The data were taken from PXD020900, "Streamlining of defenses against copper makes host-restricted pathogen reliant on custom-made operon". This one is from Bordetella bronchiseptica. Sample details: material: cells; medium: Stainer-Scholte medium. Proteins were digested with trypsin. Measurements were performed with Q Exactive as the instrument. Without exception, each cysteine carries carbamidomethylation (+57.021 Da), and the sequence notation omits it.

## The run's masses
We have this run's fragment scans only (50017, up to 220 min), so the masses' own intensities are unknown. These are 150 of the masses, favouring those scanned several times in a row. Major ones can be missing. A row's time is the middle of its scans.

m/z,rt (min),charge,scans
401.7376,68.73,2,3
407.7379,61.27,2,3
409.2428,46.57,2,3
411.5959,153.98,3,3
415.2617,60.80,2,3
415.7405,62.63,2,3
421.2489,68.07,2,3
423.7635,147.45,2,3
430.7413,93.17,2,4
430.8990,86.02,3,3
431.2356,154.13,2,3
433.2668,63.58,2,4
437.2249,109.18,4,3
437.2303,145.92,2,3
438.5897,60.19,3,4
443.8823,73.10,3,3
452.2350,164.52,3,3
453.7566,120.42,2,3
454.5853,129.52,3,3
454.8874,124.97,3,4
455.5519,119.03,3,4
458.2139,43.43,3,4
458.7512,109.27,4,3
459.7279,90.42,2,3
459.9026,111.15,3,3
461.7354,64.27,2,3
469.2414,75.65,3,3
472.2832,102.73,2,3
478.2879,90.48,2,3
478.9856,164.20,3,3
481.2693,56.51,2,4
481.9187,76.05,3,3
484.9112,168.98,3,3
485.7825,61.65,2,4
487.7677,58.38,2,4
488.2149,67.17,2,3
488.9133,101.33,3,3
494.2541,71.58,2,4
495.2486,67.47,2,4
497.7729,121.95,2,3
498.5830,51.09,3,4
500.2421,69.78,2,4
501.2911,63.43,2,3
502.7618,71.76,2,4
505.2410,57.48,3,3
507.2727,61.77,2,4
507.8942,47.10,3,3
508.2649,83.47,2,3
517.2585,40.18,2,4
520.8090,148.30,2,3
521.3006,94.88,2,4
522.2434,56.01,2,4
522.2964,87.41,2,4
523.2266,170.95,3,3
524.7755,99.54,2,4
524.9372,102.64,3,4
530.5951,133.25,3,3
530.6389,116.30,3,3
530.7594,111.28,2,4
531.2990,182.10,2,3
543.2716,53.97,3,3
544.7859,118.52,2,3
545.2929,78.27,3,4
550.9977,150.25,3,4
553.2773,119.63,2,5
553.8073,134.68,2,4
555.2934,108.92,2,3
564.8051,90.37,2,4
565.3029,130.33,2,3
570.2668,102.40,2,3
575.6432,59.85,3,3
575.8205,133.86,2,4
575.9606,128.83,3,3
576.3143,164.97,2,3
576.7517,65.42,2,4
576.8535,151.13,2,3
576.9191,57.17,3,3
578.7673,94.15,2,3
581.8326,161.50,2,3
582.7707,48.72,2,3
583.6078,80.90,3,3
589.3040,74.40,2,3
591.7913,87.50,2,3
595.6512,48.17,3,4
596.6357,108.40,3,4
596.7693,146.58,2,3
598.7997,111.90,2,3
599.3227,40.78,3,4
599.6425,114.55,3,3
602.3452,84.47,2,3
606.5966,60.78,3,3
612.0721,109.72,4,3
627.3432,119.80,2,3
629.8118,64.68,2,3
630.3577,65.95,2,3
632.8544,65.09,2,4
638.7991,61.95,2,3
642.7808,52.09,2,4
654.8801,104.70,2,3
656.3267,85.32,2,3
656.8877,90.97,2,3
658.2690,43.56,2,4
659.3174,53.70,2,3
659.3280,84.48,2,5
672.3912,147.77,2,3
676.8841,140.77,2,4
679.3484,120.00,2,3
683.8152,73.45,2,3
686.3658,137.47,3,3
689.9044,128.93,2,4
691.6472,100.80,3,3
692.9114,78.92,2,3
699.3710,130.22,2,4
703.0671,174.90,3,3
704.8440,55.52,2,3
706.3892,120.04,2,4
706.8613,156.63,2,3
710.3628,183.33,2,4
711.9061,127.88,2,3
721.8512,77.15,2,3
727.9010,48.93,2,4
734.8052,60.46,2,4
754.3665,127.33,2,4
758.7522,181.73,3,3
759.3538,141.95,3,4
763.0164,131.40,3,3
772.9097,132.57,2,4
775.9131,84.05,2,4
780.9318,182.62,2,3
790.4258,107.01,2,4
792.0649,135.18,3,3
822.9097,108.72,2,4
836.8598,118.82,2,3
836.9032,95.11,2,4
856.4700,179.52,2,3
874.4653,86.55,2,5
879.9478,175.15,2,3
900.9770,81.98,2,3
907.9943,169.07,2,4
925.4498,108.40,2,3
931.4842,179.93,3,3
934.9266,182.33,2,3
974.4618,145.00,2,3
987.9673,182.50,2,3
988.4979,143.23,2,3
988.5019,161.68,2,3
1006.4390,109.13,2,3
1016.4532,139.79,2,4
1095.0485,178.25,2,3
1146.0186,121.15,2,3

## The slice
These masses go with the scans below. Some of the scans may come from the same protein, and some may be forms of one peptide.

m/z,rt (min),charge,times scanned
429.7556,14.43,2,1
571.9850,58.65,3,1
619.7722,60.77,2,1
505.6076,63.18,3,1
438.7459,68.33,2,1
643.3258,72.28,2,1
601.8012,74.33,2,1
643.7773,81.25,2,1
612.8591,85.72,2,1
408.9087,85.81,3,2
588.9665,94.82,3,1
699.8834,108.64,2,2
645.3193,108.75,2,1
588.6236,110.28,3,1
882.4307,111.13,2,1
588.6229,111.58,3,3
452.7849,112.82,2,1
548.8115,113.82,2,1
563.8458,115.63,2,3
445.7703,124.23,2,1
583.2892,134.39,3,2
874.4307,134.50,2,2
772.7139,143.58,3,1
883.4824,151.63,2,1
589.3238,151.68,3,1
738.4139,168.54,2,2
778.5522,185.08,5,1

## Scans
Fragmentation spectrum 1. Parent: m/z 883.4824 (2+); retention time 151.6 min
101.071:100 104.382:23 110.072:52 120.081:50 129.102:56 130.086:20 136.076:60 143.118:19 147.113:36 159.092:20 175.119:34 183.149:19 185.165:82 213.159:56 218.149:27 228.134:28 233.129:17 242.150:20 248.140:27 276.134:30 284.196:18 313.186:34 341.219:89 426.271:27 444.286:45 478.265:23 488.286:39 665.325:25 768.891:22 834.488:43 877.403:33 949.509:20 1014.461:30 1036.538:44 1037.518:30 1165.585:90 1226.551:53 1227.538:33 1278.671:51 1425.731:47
Interpreted peaks: y1 = 147.113, y2 = 218.149, y4 = 478.265, y7 = 834.488, y8 = 949.509, y9 = 1036.538, y10 = 1165.585, y11 = 1278.671, y12 = 1425.731, b2 = 213.159, b3 = 341.219, b4 = 488.286, y1-H2O = 129.102, y1-NH3 = 130.086, y13-NH3^2+ = 768.891, a2 = 185.165, int. VQ = 228.134, int. QF-CO = 248.140, int. QF = 276.134, Imm-Q = 101.071, Imm-F = 120.081, Imm-Y = 136.076
Hits: {"LVQFIESDSIRPYAK": 0.99}
Protein: Bacteriophage Mx8 p63 C-terminal domain-containing protein (BB2198, A0A0H3LMR3)
Likely co-fragmented peptide: AALGLLPDHPDYEPTR, 2+, precursor 882.95. Ions: y1 = 175.119, b4 = 313.186, b5 = 426.271, y5 = 665.325, y7 = 877.403, y8 = 1014.461

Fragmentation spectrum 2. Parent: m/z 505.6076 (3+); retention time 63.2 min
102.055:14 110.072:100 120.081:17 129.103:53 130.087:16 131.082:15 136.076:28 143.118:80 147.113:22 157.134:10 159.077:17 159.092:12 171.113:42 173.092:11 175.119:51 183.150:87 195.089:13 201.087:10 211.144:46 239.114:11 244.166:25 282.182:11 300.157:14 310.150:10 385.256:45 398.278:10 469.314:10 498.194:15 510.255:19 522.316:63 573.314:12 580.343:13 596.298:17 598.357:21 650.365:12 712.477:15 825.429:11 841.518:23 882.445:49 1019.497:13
Interpreted peaks: y1 = 175.119, y3 = 385.256, y4 = 522.316, y7 = 825.429, y8 = 882.445, y9 = 1019.497, y9^2+ = 510.255, y11^2+ = 596.298, b2 = 211.144, a2 = 183.150, int. AT = 173.092, int. HG = 195.089, int. TH = 239.114, int. PIA = 282.182, int. ATH = 310.150, Imm-H = 110.072
Hits: {"LPIATHGSTDHPLR": 0.99}
Protein: Bacteriophage Mx8 p63 C-terminal domain-containing protein (BB2198, A0A0H3LMR3)

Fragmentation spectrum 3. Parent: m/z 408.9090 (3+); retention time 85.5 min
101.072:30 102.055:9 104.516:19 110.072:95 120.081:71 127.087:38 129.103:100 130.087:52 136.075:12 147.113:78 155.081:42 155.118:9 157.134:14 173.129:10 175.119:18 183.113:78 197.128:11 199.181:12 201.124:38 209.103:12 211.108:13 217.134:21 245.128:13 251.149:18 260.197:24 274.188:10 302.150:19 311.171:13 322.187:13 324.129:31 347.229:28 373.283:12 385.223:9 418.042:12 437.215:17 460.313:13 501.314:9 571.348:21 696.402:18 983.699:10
Interpreted peaks: y1 = 147.113, y2 = 260.197, y3 = 373.283, y6 = 696.402, y1-H2O = 129.103, y1-NH3 = 130.087, int. GPF = 302.150, int. AHL = 322.187, int. DAH = 324.129, int. DAHL = 437.215, Imm-H = 110.072, Imm-F = 120.081
Hits: {"KGPFVDAHLIK": 0.90}
Protein: Small ribosomal subunit protein uS19 (rpsS, Q7WRC1)

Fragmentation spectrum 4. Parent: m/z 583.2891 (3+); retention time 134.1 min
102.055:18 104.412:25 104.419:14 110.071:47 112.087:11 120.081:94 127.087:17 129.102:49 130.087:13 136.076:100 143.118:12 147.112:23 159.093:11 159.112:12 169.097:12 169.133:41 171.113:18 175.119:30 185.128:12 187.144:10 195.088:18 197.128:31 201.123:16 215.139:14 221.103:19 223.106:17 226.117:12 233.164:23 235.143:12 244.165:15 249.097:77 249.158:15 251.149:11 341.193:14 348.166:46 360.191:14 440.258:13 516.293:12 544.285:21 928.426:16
Interpreted peaks: y1 = 147.112, y3 = 341.193, y4 = 440.258, y8 = 928.426, b2 = 249.097, b3 = 348.166, b5 = 544.285, y1-H2O = 129.102, y1-NH3 = 130.087, a2 = 221.103, a5 = 516.293, int. PVY = 360.191, Imm-E = 102.055, Imm-H = 110.071, Imm-Y = 136.076
Hits: {"[Gln->pyro-Glu]-QHVPVYINENMVGHK": 0.99}
Protein: Small ribosomal subunit protein uS19 (rpsS, Q7WRC1)

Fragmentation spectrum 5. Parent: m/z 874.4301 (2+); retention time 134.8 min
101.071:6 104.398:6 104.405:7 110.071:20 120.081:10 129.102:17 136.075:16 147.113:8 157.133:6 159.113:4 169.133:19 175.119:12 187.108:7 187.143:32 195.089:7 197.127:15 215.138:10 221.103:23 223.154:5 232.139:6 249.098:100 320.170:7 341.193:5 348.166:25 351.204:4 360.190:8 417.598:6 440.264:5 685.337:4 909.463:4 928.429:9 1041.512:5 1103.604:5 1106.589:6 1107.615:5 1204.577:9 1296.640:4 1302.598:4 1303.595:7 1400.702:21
The same neutral mass as scan 4, at another charge. Recurring here: that scan's b2, b3, y1, y3, y4 and y8.
Interpreted peaks: y1 = 147.113, y3 = 341.193, y4 = 440.264, y8 = 928.429, y9 = 1041.512, y10 = 1204.577, y12 = 1400.702, b2 = 249.098, b3 = 348.166, y1-H2O = 129.102, a2 = 221.103, a3 = 320.170, int. VP-CO = 169.133, int. GH = 195.089, int. VP = 197.127, int. PVY = 360.190, Imm-Q = 101.071, Imm-H = 110.071, Imm-Y = 136.075
Hits: {"[Gln->pyro-Glu]-QHVPVYINENMVGHK": 0.99}
Protein: Small ribosomal subunit protein uS19 (rpsS, Q7WRC1)

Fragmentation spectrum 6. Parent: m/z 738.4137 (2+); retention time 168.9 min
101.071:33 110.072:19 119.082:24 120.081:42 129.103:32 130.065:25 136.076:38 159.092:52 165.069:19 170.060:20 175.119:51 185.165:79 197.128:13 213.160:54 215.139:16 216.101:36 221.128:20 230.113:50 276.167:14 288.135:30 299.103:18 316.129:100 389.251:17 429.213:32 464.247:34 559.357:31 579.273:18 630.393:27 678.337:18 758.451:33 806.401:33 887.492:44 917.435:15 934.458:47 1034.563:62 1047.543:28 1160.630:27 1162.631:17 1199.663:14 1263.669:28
Interpreted peaks: y1 = 175.119, y2 = 276.167, y3 = 389.251, y5 = 559.357, y6 = 630.393, y7 = 758.451, y8 = 887.492, y9 = 1034.563, y10 = 1162.631, y11 = 1263.669, b2 = 213.160, a2 = 185.165, Imm-Q = 101.071, Imm-F = 120.081
Hits: {"VLTQFEQAGILTR": 0.99}
Protein: Ferric uptake regulation protein (fur, P0A3E4)
Likely co-fragmented peptide: WELLQQVDTSTR, 2+, precursor 738.38. Ions: b2 = 316.129, b3 = 429.213, y4 = 464.247, y5 = 579.273, y7 = 806.401, y8 = 934.458, y9 = 1047.543, y10 = 1160.630

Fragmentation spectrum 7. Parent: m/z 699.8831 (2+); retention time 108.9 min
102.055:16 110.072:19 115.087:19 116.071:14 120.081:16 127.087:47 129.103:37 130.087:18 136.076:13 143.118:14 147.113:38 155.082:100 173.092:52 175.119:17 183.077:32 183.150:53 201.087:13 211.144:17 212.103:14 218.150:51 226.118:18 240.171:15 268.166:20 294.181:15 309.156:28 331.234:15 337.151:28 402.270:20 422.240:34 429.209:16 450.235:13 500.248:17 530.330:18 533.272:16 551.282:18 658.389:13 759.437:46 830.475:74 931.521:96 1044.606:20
Interpreted peaks: y1 = 147.113, y2 = 218.150, y3 = 331.234, y4 = 402.270, y5 = 530.330, y6 = 658.389, y7 = 759.437, y8 = 830.475, y9 = 931.521, y10 = 1044.606, b2 = 201.087, y1-H2O = 129.103, y1-NH3 = 130.087, b2-H2O = 183.077, b4-H2O = 337.151, b5-H2O = 450.235, b6-H2O = 551.282, a1 = 102.055, a2 = 173.092, int. GP-CO = 127.087, int. GP = 155.082, int. PL-CO = 183.150, int. PL = 211.144, int. AGP = 226.118, int. GPL = 268.166, int. ATQQ = 429.209
Hits: {"EAGPLTATQQAIAK": 0.99}
Protein: Bacteriophage Mx8 p63 C-terminal domain-containing protein (BB2198, A0A0H3LMR3)

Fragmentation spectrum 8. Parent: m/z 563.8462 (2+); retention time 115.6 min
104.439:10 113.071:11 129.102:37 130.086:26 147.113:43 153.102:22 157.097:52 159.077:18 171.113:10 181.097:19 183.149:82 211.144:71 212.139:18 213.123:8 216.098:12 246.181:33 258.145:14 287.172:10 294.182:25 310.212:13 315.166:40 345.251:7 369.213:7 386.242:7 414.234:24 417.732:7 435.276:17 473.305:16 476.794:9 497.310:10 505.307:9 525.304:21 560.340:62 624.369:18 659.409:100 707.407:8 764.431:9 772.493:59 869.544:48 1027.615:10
Interpreted peaks: y1 = 147.113, y2 = 246.181, y3 = 345.251, y5 = 473.305, y6 = 560.340, y7 = 659.409, y8 = 772.493, y9 = 869.544, y9^2+ = 435.276, y11 = 1027.615, b2 = 157.097, b3 = 258.145, y1-NH3 = 130.086, y10-H2O^2+ = 476.794, y11-H2O^2+ = 505.307, b9-H2O = 764.431, a2 = 129.102, int. GT = 159.077, int. AV = 171.113, int. PL-CO = 183.149, int. PL = 211.144, int. SGA = 216.098, int. PLV = 310.212, int. VSGA = 315.166, int. GTPL = 369.213, int. PLVSGA = 525.304
Hits: {"VGTPLVSGAVVK": 0.99}
Protein: Large ribosomal subunit protein bL21 (rplU, Q7WQL6)

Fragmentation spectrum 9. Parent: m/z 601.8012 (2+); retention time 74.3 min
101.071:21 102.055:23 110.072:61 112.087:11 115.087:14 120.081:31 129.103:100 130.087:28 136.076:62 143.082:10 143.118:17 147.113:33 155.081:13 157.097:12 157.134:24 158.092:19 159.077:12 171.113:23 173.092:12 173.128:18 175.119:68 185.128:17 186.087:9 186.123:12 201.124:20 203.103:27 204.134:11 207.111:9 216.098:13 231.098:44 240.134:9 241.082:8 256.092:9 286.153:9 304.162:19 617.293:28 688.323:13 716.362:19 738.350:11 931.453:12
Interpreted peaks: y1 = 175.119, y2 = 304.162, y5 = 617.293, y6 = 716.362, y8 = 931.453, b2 = 159.077, y1-NH3 = 158.092, y2-H2O = 286.153, Imm-Q = 101.071, Imm-E = 102.055, Imm-R-NH3 = 112.087
Hits: {"ASLSQVPTDER": 0.85}
Protein: histidine kinase (L490_3828, A0ABR4RC10)

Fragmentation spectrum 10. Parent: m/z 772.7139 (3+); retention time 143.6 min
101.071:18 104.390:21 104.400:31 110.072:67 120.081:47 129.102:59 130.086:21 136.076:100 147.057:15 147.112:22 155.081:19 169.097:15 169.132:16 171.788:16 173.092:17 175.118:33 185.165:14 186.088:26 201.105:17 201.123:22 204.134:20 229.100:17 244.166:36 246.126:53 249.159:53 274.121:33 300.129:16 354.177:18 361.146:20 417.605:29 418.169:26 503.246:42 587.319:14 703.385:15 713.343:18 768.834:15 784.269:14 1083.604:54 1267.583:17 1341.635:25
Interpreted peaks: nothing assigned
Hits: no peptide assigned

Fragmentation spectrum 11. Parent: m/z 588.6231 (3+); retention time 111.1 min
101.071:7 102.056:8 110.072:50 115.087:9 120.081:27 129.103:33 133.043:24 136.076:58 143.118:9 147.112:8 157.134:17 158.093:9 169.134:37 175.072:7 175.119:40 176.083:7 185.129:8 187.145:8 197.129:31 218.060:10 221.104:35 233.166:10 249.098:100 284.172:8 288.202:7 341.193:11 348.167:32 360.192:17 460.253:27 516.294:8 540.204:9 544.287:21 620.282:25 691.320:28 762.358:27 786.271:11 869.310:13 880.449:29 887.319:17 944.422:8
Compared with scan 5, this peptide measures about 16.00 Da heavier. The peaks in common include that scan's b2, b3, y1 and y3. Shifted by that mass: that scan's y8 to 944.422.
Interpreted peaks: y1 = 147.112, y2 = 284.172, y3 = 341.193, y8 = 944.422, b2 = 249.098, b3 = 348.167, b5 = 544.287, y1-H2O = 129.103, a2 = 221.104, a5 = 516.294, int. PVY = 360.192, Imm-Q = 101.071, Imm-E = 102.056, Imm-H = 110.072, Imm-Y = 136.076
Hits: {"[Gln->pyro-Glu]-QHVPVYINENM[Oxidation]VGHK": 0.99}
Protein: Small ribosomal subunit protein uS19 (rpsS, Q7WRC1)
Likely co-fragmented peptide: DSAEHMDTIAACGIDR, 3+, precursor 587.92. Ions: y1 = 175.119, y4 = 460.253, b5 = 540.204, y5 = 620.282, y6 = 691.320, y7 = 762.358, b7 = 786.271, b8 = 887.319

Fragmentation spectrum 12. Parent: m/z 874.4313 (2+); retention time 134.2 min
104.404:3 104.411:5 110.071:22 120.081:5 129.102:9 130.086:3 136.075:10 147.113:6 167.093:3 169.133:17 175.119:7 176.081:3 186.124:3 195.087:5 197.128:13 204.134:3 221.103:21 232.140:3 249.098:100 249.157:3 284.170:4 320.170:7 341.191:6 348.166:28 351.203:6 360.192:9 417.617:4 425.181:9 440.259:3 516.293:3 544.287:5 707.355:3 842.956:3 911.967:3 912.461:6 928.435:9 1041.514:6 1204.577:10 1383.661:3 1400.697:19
The same precursor as scan 5. The peaks in common include that scan's b3, y1, y3, y4, y8, y9, y10 and y12.
Interpreted peaks: y1 = 147.113, y2 = 284.170, y3 = 341.191, y4 = 440.259, y8 = 928.435, y9 = 1041.514, y10 = 1204.577, y12 = 1400.697, b2 = 249.098, b3 = 348.166, b5 = 544.287, b6 = 707.355, y1-H2O = 129.102, y1-NH3 = 130.086, y12-NH3 = 1383.661, a2 = 221.103, a3 = 320.170, a5 = 516.293, int. GH-CO = 167.093, int. VP-CO = 169.133, int. GH = 195.087, int. VP = 197.128, int. PVY = 360.192, Imm-H = 110.071, Imm-Y = 136.075
Hits: {"[Gln->pyro-Glu]-QHVPVYINENMVGHK": 0.99}
Protein: Small ribosomal subunit protein uS19 (rpsS, Q7WRC1)

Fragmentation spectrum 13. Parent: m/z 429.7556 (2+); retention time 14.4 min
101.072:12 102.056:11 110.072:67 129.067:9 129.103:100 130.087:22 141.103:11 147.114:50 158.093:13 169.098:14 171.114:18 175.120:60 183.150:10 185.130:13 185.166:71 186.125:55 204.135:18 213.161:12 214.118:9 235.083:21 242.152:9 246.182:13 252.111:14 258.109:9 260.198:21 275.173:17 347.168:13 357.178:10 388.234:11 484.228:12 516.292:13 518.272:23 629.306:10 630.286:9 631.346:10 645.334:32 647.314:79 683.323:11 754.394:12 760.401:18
Interpreted peaks: y1 = 147.114, y2 = 204.135, y3 = 275.173, y7 = 631.346, y1-H2O = 129.103, y1-NH3 = 130.087, y2-H2O = 186.125
Hits: {"KVDAAVAGK": 0.90}
Protein: Small ribosomal subunit protein uS19 (rpsS, Q7WRC1)

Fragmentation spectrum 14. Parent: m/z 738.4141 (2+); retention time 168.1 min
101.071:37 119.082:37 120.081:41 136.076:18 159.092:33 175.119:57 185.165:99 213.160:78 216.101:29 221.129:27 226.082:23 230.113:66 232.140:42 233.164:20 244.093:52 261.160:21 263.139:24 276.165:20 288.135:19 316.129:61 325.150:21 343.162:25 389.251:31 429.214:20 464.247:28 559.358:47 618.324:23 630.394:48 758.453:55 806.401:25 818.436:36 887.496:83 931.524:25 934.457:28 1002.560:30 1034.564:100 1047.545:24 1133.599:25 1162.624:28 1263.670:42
Same precursor as scan 6. The peaks in common include scan 6's y3, y5, y6, y7, y8, y9, y10 and y11.
Interpreted peaks: y1 = 175.119, y2 = 276.165, y3 = 389.251, y5 = 559.358, y6 = 630.394, y7 = 758.453, y8 = 887.496, y9 = 1034.564, y10 = 1162.624, y11 = 1263.670, b2 = 213.160, a2 = 185.165, int. TQ = 230.113, Imm-Q = 101.071, Imm-F = 120.081
Hits: {"VLTQFEQAGILTR": 0.99}
Protein: Ferric uptake regulation protein (fur, P0A3E4)
Likely co-fragmented peptide: WELLQQVDTSTR, 2+, precursor 738.38. Ions: b2 = 316.129, b3 = 429.214, y4 = 464.247, y7 = 806.401, y8 = 934.457, y9 = 1047.545

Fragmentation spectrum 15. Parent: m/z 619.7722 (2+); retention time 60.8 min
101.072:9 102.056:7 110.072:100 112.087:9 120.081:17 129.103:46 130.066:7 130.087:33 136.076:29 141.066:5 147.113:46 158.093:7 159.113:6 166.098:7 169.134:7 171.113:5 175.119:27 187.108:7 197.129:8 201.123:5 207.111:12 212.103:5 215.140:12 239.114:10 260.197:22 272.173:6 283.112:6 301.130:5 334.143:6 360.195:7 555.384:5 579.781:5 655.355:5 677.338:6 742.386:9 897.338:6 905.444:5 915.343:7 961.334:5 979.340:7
Interpreted peaks: nothing assigned
Hits: not identified

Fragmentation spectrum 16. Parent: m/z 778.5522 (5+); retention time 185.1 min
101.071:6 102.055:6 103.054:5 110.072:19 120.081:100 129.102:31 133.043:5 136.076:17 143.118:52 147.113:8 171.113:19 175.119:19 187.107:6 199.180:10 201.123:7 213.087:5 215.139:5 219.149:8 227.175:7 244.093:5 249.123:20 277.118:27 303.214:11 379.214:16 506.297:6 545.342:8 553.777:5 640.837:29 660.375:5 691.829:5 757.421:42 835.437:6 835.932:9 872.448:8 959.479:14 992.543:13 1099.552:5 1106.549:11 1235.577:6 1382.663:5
Interpreted peaks: y1 = 175.119, y2 = 303.214, y4 = 545.342, y6 = 757.421, y6^2+ = 379.214, y7 = 872.448, y8 = 959.479, y9 = 1106.549, y9^2+ = 553.777, y11 = 1382.663, y11^2+ = 691.829, b2 = 171.113, a2 = 143.118, int. LI-CO = 199.180, int. TV = 201.123, int. DP = 213.087, int. LI = 227.175, int. FE-CO = 249.123, int. FE = 277.118, Imm-E = 102.055, Imm-H = 110.072, Imm-F = 120.081, Imm-C(cam) = 133.043
Hits: {"AVFELNDGDHHDHLICTNCGTVFEFSDPDIEKR selected as M+1": 0.55, "AVFELN[Deamidated]DGDHHDHLICTNCGTVFEFSDPDIEKR": 0.20, "AVFELNDGDHHDHLICTN[Deamidated]CGTVFEFSDPDIEKR": 0.15}
Protein: Ferric uptake regulation protein (fur, P0A3E4)

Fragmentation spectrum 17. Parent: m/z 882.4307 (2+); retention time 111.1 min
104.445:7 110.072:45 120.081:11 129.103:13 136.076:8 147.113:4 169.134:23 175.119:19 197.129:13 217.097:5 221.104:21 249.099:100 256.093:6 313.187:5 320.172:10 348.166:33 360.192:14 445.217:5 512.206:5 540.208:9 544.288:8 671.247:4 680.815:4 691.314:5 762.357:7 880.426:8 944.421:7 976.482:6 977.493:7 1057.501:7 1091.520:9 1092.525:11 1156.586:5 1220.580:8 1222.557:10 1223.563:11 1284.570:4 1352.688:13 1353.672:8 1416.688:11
The same neutral mass as scan 11, at another charge and at about the same time. The peaks in common include that scan's b2, b3, b5, y1 and y8.
Interpreted peaks: y1 = 147.113, y8 = 944.421, y9 = 1057.501, y10 = 1220.580, y12 = 1416.688, b2 = 249.099, b3 = 348.166, b4 = 445.217, b5 = 544.288, y1-H2O = 129.103, y8-CH4SO = 880.426, y12-CH4SO = 1352.688, a2 = 221.104, a3 = 320.172, int. VP-CO = 169.134, int. VP = 197.129, int. PVY = 360.192, Imm-H = 110.072, Imm-Y = 136.076
Hits: {"[Gln->pyro-Glu]-QHVPVYINENM[Oxidation]VGHK": 0.99}
Protein: Small ribosomal subunit protein uS19 (rpsS, Q7WRC1)
Likely co-fragmented peptide: DSAEHMDTIAACGIDR, 2+, precursor 881.38. Ions: y1 = 175.119, b5 = 540.208, b6 = 671.247, y6 = 691.314, y7 = 762.357, y9 = 976.482, y10 = 1091.520, y11 = 1222.557

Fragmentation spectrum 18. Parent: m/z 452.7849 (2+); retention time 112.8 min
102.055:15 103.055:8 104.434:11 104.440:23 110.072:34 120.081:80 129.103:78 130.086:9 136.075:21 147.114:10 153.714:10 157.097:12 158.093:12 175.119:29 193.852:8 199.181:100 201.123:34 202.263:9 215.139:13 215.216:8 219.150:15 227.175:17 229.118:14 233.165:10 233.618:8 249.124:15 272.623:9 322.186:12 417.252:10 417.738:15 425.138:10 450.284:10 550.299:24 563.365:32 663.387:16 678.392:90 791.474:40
Interpreted peaks: y1 = 147.114, y3 = 450.284, y4 = 563.365, y5 = 678.392, y6 = 791.474, b2 = 227.175, y1-H2O = 129.103, y1-NH3 = 130.086, a2 = 199.181, int. LD-CO = 201.123, int. LD = 229.118, Imm-F = 120.081
Hits: {"ILDIFRK": 0.90}
Protein: Ferric uptake regulation protein (fur, P0A3E4)

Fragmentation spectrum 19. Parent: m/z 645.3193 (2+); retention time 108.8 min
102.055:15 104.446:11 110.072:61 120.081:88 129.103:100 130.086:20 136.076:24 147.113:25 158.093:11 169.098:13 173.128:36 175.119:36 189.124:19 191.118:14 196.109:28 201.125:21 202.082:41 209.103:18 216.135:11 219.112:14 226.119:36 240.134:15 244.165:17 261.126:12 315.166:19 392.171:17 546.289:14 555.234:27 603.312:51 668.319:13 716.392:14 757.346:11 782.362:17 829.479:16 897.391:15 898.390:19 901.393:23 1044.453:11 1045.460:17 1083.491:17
Interpreted peaks: nothing assigned
Hits: unidentified

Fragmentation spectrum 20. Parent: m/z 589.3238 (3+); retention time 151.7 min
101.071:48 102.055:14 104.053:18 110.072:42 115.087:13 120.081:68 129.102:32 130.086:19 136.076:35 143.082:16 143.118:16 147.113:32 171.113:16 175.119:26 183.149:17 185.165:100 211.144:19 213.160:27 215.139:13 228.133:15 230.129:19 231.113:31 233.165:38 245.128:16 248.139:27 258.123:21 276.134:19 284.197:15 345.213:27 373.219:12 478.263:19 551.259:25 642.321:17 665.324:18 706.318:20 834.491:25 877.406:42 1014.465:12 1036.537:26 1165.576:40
Same neutral mass as scan 1, in a different charge state and at about the same time. Recurring here: scan 1's b2, y1, y4, y7, y9 and y10.
Interpreted peaks: y1 = 147.113, y4 = 478.263, y7 = 834.491, y9 = 1036.537, y10 = 1165.576, b2 = 213.160, y1-H2O = 129.102, y1-NH3 = 130.086, a2 = 185.165, Imm-Q = 101.071, Imm-E = 102.055, Imm-F = 120.081, Imm-Y = 136.076
Hits: {"LVQFIESDSIRPYAK": 0.90}
Protein: Bacteriophage Mx8 p63 C-terminal domain-containing protein (BB2198, A0A0H3LMR3)
Likely co-fragmented peptide: AALGLLPDHPDYEPTR, 3+, precursor 588.97. Ions: b2 = 143.082, y1 = 175.119, y3 = 373.219, y5 = 665.324, y7 = 877.406, y8 = 1014.465

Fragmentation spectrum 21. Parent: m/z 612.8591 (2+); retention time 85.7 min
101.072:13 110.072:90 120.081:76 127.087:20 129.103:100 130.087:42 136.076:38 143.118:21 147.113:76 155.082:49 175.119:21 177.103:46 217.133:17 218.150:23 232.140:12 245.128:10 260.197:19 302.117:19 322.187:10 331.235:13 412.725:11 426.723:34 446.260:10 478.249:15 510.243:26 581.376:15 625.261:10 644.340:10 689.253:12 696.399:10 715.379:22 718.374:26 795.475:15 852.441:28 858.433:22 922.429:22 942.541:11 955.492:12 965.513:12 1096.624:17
The same neutral mass as scan 3, at another charge and at about the same time. Shared peaks include that scan's y1, y2 and y6.
Interpreted peaks: y1 = 147.113, y2 = 260.197, y5 = 581.376, y6 = 696.399, y7 = 795.475, y8 = 942.541, y10 = 1096.624, b6 = 644.340, b7 = 715.379, b8 = 852.441, b8^2+ = 426.723, b9 = 965.513, y1-H2O = 129.103, y1-NH3 = 130.087, int. GP-CO = 127.087, int. GP = 155.082, int. PF-CO = 217.133, int. PF = 245.128, int. AHL = 322.187, Imm-H = 110.072, Imm-F = 120.081
Hits: {"KGPFVDAHLIK": 0.99}
Protein: Small ribosomal subunit protein uS19 (rpsS, Q7WRC1)
Likely co-fragmented peptide: GFPGM[Oxidation]SGQDLAK, 2+, precursor 612.29. Ions: y2 = 218.150, y3 = 331.235, y4 = 446.260, y7 = 718.374, y9 = 922.429

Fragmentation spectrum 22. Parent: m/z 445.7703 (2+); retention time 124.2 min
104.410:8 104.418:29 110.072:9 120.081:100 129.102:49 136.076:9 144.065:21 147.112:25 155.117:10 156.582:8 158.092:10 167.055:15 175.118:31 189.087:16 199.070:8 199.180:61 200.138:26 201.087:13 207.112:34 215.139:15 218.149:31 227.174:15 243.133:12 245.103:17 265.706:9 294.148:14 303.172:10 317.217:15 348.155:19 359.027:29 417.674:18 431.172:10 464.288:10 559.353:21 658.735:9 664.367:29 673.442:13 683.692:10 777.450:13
Interpreted peaks: y1 = 147.112, y2 = 218.149, y3 = 317.217, y4 = 464.288, y6 = 664.367, y7 = 777.450, b2 = 227.174, y1-H2O = 129.102, y2-H2O = 200.138, a2 = 199.180, int. EAF = 348.155, Imm-F = 120.081
Hits: {"ILEAFVAK": 0.99}
Protein: Bacteriophage Mx8 p63 C-terminal domain-containing protein (BB2198, A0A0H3LMR3)

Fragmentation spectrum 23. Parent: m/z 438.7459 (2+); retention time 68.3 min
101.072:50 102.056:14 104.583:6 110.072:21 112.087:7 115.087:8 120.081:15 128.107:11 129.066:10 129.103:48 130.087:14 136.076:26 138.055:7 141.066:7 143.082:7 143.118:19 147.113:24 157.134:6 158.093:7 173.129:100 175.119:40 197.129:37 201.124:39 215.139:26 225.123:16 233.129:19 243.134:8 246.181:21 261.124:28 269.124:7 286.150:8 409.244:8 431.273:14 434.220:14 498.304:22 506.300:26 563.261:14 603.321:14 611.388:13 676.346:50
Interpreted peaks: y1 = 147.113, y2 = 246.181, y3 = 409.244, y4 = 506.300, b2 = 243.134, y1-H2O = 129.103, y1-NH3 = 130.087, b2-H2O = 225.123, a1 = 102.056, a2 = 215.139, Imm-Q = 101.072, Imm-Y = 136.076
Hits: {"ELQPYVK": 0.90}
Protein: Bacteriophage Mx8 p63 C-terminal domain-containing protein (BB2198, A0A0H3LMR3)

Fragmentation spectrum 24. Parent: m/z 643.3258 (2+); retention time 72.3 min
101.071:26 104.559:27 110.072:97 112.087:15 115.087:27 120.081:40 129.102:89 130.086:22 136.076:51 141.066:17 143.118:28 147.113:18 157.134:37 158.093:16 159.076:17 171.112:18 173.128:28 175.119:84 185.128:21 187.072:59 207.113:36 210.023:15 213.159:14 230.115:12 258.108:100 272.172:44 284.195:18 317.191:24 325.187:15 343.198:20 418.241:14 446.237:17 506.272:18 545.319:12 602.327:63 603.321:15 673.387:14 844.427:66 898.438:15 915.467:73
Interpreted peaks: y1 = 175.119, y3 = 317.191, y4 = 446.237, y6 = 602.327, y8 = 844.427, y9 = 915.467, b2 = 187.072, b3 = 258.108, y1-NH3 = 158.093, y9-NH3 = 898.438, a2 = 159.076, a3 = 230.115, int. AL-CO = 157.134, int. AL = 185.128, Imm-Q = 101.071, Imm-R-NH3 = 112.087
Hits: {"ADALANQGVEAAR": 0.99}
Protein: Ribonuclease H (rnhA, Q7WCJ8)

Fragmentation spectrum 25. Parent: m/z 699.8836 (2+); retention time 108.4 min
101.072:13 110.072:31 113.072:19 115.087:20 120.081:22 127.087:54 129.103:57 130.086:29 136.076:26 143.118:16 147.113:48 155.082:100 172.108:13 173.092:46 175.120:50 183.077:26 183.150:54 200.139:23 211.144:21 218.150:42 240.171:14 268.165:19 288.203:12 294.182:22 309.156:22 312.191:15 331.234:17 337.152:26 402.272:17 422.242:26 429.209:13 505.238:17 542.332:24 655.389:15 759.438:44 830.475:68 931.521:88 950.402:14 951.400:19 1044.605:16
The same precursor as scan 7. Recurring here: that scan's y1, y2, y3, y4, y7, y8, y9 and y10.
Interpreted peaks: y1 = 147.113, y2 = 218.150, y3 = 331.234, y4 = 402.272, y7 = 759.438, y8 = 830.475, y9 = 931.521, y10 = 1044.605, y1-H2O = 129.103, y1-NH3 = 130.086, y2-H2O = 200.139, b2-H2O = 183.077, b4-H2O = 337.152, a2 = 173.092, int. GPL = 268.165, int. PLT-H2O = 294.182, int. PLT = 312.191, int. ATQQ = 429.209, Imm-Q = 101.072
Hits: {"EAGPLTATQQAIAK": 0.99}
Protein: Bacteriophage Mx8 p63 C-terminal domain-containing protein (BB2198, A0A0H3LMR3)

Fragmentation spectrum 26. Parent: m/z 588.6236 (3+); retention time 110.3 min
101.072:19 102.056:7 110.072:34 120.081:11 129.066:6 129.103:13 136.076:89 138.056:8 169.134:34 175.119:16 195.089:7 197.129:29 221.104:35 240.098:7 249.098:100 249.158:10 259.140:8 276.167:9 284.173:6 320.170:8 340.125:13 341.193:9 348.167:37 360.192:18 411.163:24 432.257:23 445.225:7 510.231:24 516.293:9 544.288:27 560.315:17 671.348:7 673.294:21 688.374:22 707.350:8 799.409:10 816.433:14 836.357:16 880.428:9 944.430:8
The same precursor as scan 11. The peaks in common include scan 11's b2, b3, b5, y2, y3 and y8.
Interpreted peaks: y2 = 284.173, y3 = 341.193, y8 = 944.430, b2 = 249.098, b3 = 348.167, b4 = 445.225, b5 = 544.288, b6 = 707.350, y1-H2O = 129.103, y8-CH4SO = 880.428, a2 = 221.104, a3 = 320.170, a5 = 516.293, int. VP-CO = 169.134, int. GH = 195.089, int. VP = 197.129, int. PVY = 360.192, Imm-Q = 101.072, Imm-E = 102.056, Imm-H = 110.072, Imm-Y = 136.076
Hits: {"[Gln->pyro-Glu]-QHVPVYINENM[Oxidation]VGHK": 0.99}
Protein: Small ribosomal subunit protein uS19 (rpsS, Q7WRC1)

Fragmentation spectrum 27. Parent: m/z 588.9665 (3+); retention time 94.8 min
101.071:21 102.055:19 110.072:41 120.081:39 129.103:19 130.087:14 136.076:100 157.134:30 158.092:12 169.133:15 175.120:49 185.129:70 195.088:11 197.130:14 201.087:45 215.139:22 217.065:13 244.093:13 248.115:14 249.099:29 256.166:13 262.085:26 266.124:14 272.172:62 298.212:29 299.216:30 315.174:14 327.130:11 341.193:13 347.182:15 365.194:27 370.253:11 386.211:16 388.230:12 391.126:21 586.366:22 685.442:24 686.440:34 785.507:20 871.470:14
Relative to scan 12, the neutral mass is about 17.03 Da heavier. The peaks in common include that scan's y3. Shifted by that mass: that scan's b2 to 266.124, b3 to 365.194.
Interpreted peaks: y3 = 341.193, b2 = 266.124, b3 = 365.194, y1-H2O = 129.103, y1-NH3 = 130.087, b2-H2O = 248.115, b2-NH3 = 249.099, b3-H2O = 347.182, a1 = 101.071, Imm-E = 102.055, Imm-H = 110.072, Imm-Y = 136.076
Hits: {"QHVPVYINENMVGHK": 0.60}
Protein: Small ribosomal subunit protein uS19 (rpsS, Q7WRC1), if the peptide is right

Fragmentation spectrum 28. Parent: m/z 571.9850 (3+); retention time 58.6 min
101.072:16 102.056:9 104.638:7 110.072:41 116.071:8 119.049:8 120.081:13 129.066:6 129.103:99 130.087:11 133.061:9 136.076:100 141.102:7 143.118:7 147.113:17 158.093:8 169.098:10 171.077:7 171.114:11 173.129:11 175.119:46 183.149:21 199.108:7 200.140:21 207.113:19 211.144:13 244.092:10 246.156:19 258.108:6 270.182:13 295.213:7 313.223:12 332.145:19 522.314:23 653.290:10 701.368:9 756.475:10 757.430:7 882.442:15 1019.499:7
Relative to scan 2, this peptide measures about 199.13 Da heavier. Shared peaks include that scan's y1, y4, y8 and y9.
Interpreted peaks: y1 = 175.119, y4 = 522.314, y8 = 882.442, y9 = 1019.499, y13^2+ = 701.368, b2 = 200.140, b3 = 313.223, y1-NH3 = 158.093, b3-H2O = 295.213, Imm-H = 110.072
Hits: {"AKLPIATHGSTDHPLR": 0.90}
Protein: Bacteriophage Mx8 p63 C-terminal domain-containing protein (BB2198, A0A0H3LMR3)

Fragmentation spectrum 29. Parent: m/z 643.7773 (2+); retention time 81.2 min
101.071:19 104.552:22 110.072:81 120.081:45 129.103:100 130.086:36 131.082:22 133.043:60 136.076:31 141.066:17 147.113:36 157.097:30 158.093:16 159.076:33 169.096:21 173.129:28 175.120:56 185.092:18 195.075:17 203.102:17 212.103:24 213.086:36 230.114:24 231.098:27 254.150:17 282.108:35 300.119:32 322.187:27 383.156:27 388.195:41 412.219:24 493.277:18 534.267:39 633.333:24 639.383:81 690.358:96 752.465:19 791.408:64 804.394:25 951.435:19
Interpreted peaks: y1 = 175.120, y1-NH3 = 158.093, Imm-Y = 136.076
Hits: {"TASYASEEGESR": 0.30}
Protein: Copper resistance protein B CopB (L490_4403, A0ABR4RLP3), if the peptide is right

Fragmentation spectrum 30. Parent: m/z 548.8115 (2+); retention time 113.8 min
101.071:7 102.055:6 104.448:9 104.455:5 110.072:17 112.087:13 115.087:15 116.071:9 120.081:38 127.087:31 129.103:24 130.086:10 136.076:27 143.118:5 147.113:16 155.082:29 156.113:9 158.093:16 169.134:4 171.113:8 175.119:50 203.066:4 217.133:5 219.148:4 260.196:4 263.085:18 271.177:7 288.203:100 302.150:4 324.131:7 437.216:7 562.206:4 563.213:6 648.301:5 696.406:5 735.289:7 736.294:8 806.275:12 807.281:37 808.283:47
Compared with scan 21, the neutral mass is about 128.10 Da lighter. The peaks in common include that scan's y1, y2 and y6.
Interpreted peaks: y1 = 147.113, y2 = 260.196, y6 = 696.406, b2 = 155.082, b3 = 302.150, y1-H2O = 129.103, y1-NH3 = 130.086, a2 = 127.087, int. DAH = 324.131, int. DAHL = 437.216, Imm-H = 110.072, Imm-F = 120.081
Hits: {"GPFVDAHLIK": 0.99}
Protein: Small ribosomal subunit protein uS19 (rpsS, Q7WRC1)

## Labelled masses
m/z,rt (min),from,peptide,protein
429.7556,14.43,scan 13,KVDAAVAGK,rpsS
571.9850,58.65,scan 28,AKLPIATHGSTDHPLR,Bacteriophage Mx8 p63 C-terminal domain-containing protein (A0A0H3LMR3)
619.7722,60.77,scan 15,no label,-
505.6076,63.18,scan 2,LPIATHGSTDHPLR,Bacteriophage Mx8 p63 C-terminal domain-containing protein (A0A0H3LMR3)
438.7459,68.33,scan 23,ELQPYVK,Bacteriophage Mx8 p63 C-terminal domain-containing protein (A0A0H3LMR3)
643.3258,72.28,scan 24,ADALANQGVEAAR,rnhA
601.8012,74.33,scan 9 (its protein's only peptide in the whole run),ASLSQVPTDER,histidine kinase (A0ABR4RC10) (rests on one peptide)
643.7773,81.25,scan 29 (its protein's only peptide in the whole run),TASYASEEGESR (only a guess),"Copper resistance protein B CopB (A0ABR4RLP3), if the peptide is right (rests on one peptide)"
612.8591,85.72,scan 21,KGPFVDAHLIK,rpsS
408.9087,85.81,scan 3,KGPFVDAHLIK,rpsS
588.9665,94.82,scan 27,QHVPVYINENMVGHK (uncertain),"rpsS, if the peptide is right"
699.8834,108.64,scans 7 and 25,EAGPLTATQQAIAK,Bacteriophage Mx8 p63 C-terminal domain-containing protein (A0A0H3LMR3)
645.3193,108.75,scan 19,no label,-
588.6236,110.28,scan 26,[Gln->pyro-Glu]-QHVPVYINENM[Oxidation]VGHK,rpsS
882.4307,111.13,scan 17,[Gln->pyro-Glu]-QHVPVYINENM[Oxidation]VGHK,rpsS
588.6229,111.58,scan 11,[Gln->pyro-Glu]-QHVPVYINENM[Oxidation]VGHK,rpsS
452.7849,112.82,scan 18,ILDIFRK,fur
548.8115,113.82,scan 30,GPFVDAHLIK,rpsS
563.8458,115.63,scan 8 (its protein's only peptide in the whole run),VGTPLVSGAVVK,rplU (rests on one peptide)
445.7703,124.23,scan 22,ILEAFVAK,Bacteriophage Mx8 p63 C-terminal domain-containing protein (A0A0H3LMR3)
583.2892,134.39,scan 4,[Gln->pyro-Glu]-QHVPVYINENMVGHK,rpsS
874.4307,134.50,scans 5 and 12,[Gln->pyro-Glu]-QHVPVYINENMVGHK,rpsS
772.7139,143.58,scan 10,no label,-
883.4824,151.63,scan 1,LVQFIESDSIRPYAK,Bacteriophage Mx8 p63 C-terminal domain-containing protein (A0A0H3LMR3)
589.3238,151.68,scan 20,LVQFIESDSIRPYAK,Bacteriophage Mx8 p63 C-terminal domain-containing protein (A0A0H3LMR3)
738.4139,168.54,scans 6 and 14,VLTQFEQAGILTR,fur
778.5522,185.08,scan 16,AVFELNDGDHHDHLICTNCGTVFEFSDPDIEKR selected as M+1 (uncertain),fur

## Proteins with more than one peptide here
- Scans 1, 2, 7, 20, 22, 23, 25 and 28: 6 peptides of Bacteriophage Mx8 p63 C-terminal domain-containing protein (BB2198, A0A0H3LMR3). These scans cover residues 44-59, 100-114, 156-169 and 205-219 of its 340 residues.
- Scans 3, 4, 5, 11, 12, 13, 17, 21, 26 and 30: 4 peptides of Small ribosomal subunit protein uS19 (rpsS, Q7WRC1). These scans cover residues 7-26 and 56-70 of its 91 residues. Scan 27 may belong here too.
- Scans 6, 14, 16 and 18: 3 peptides of Ferric uptake regulation protein (fur, P0A3E4). These scans cover residues 21-27, 57-69 and 77-109 of its 139 residues.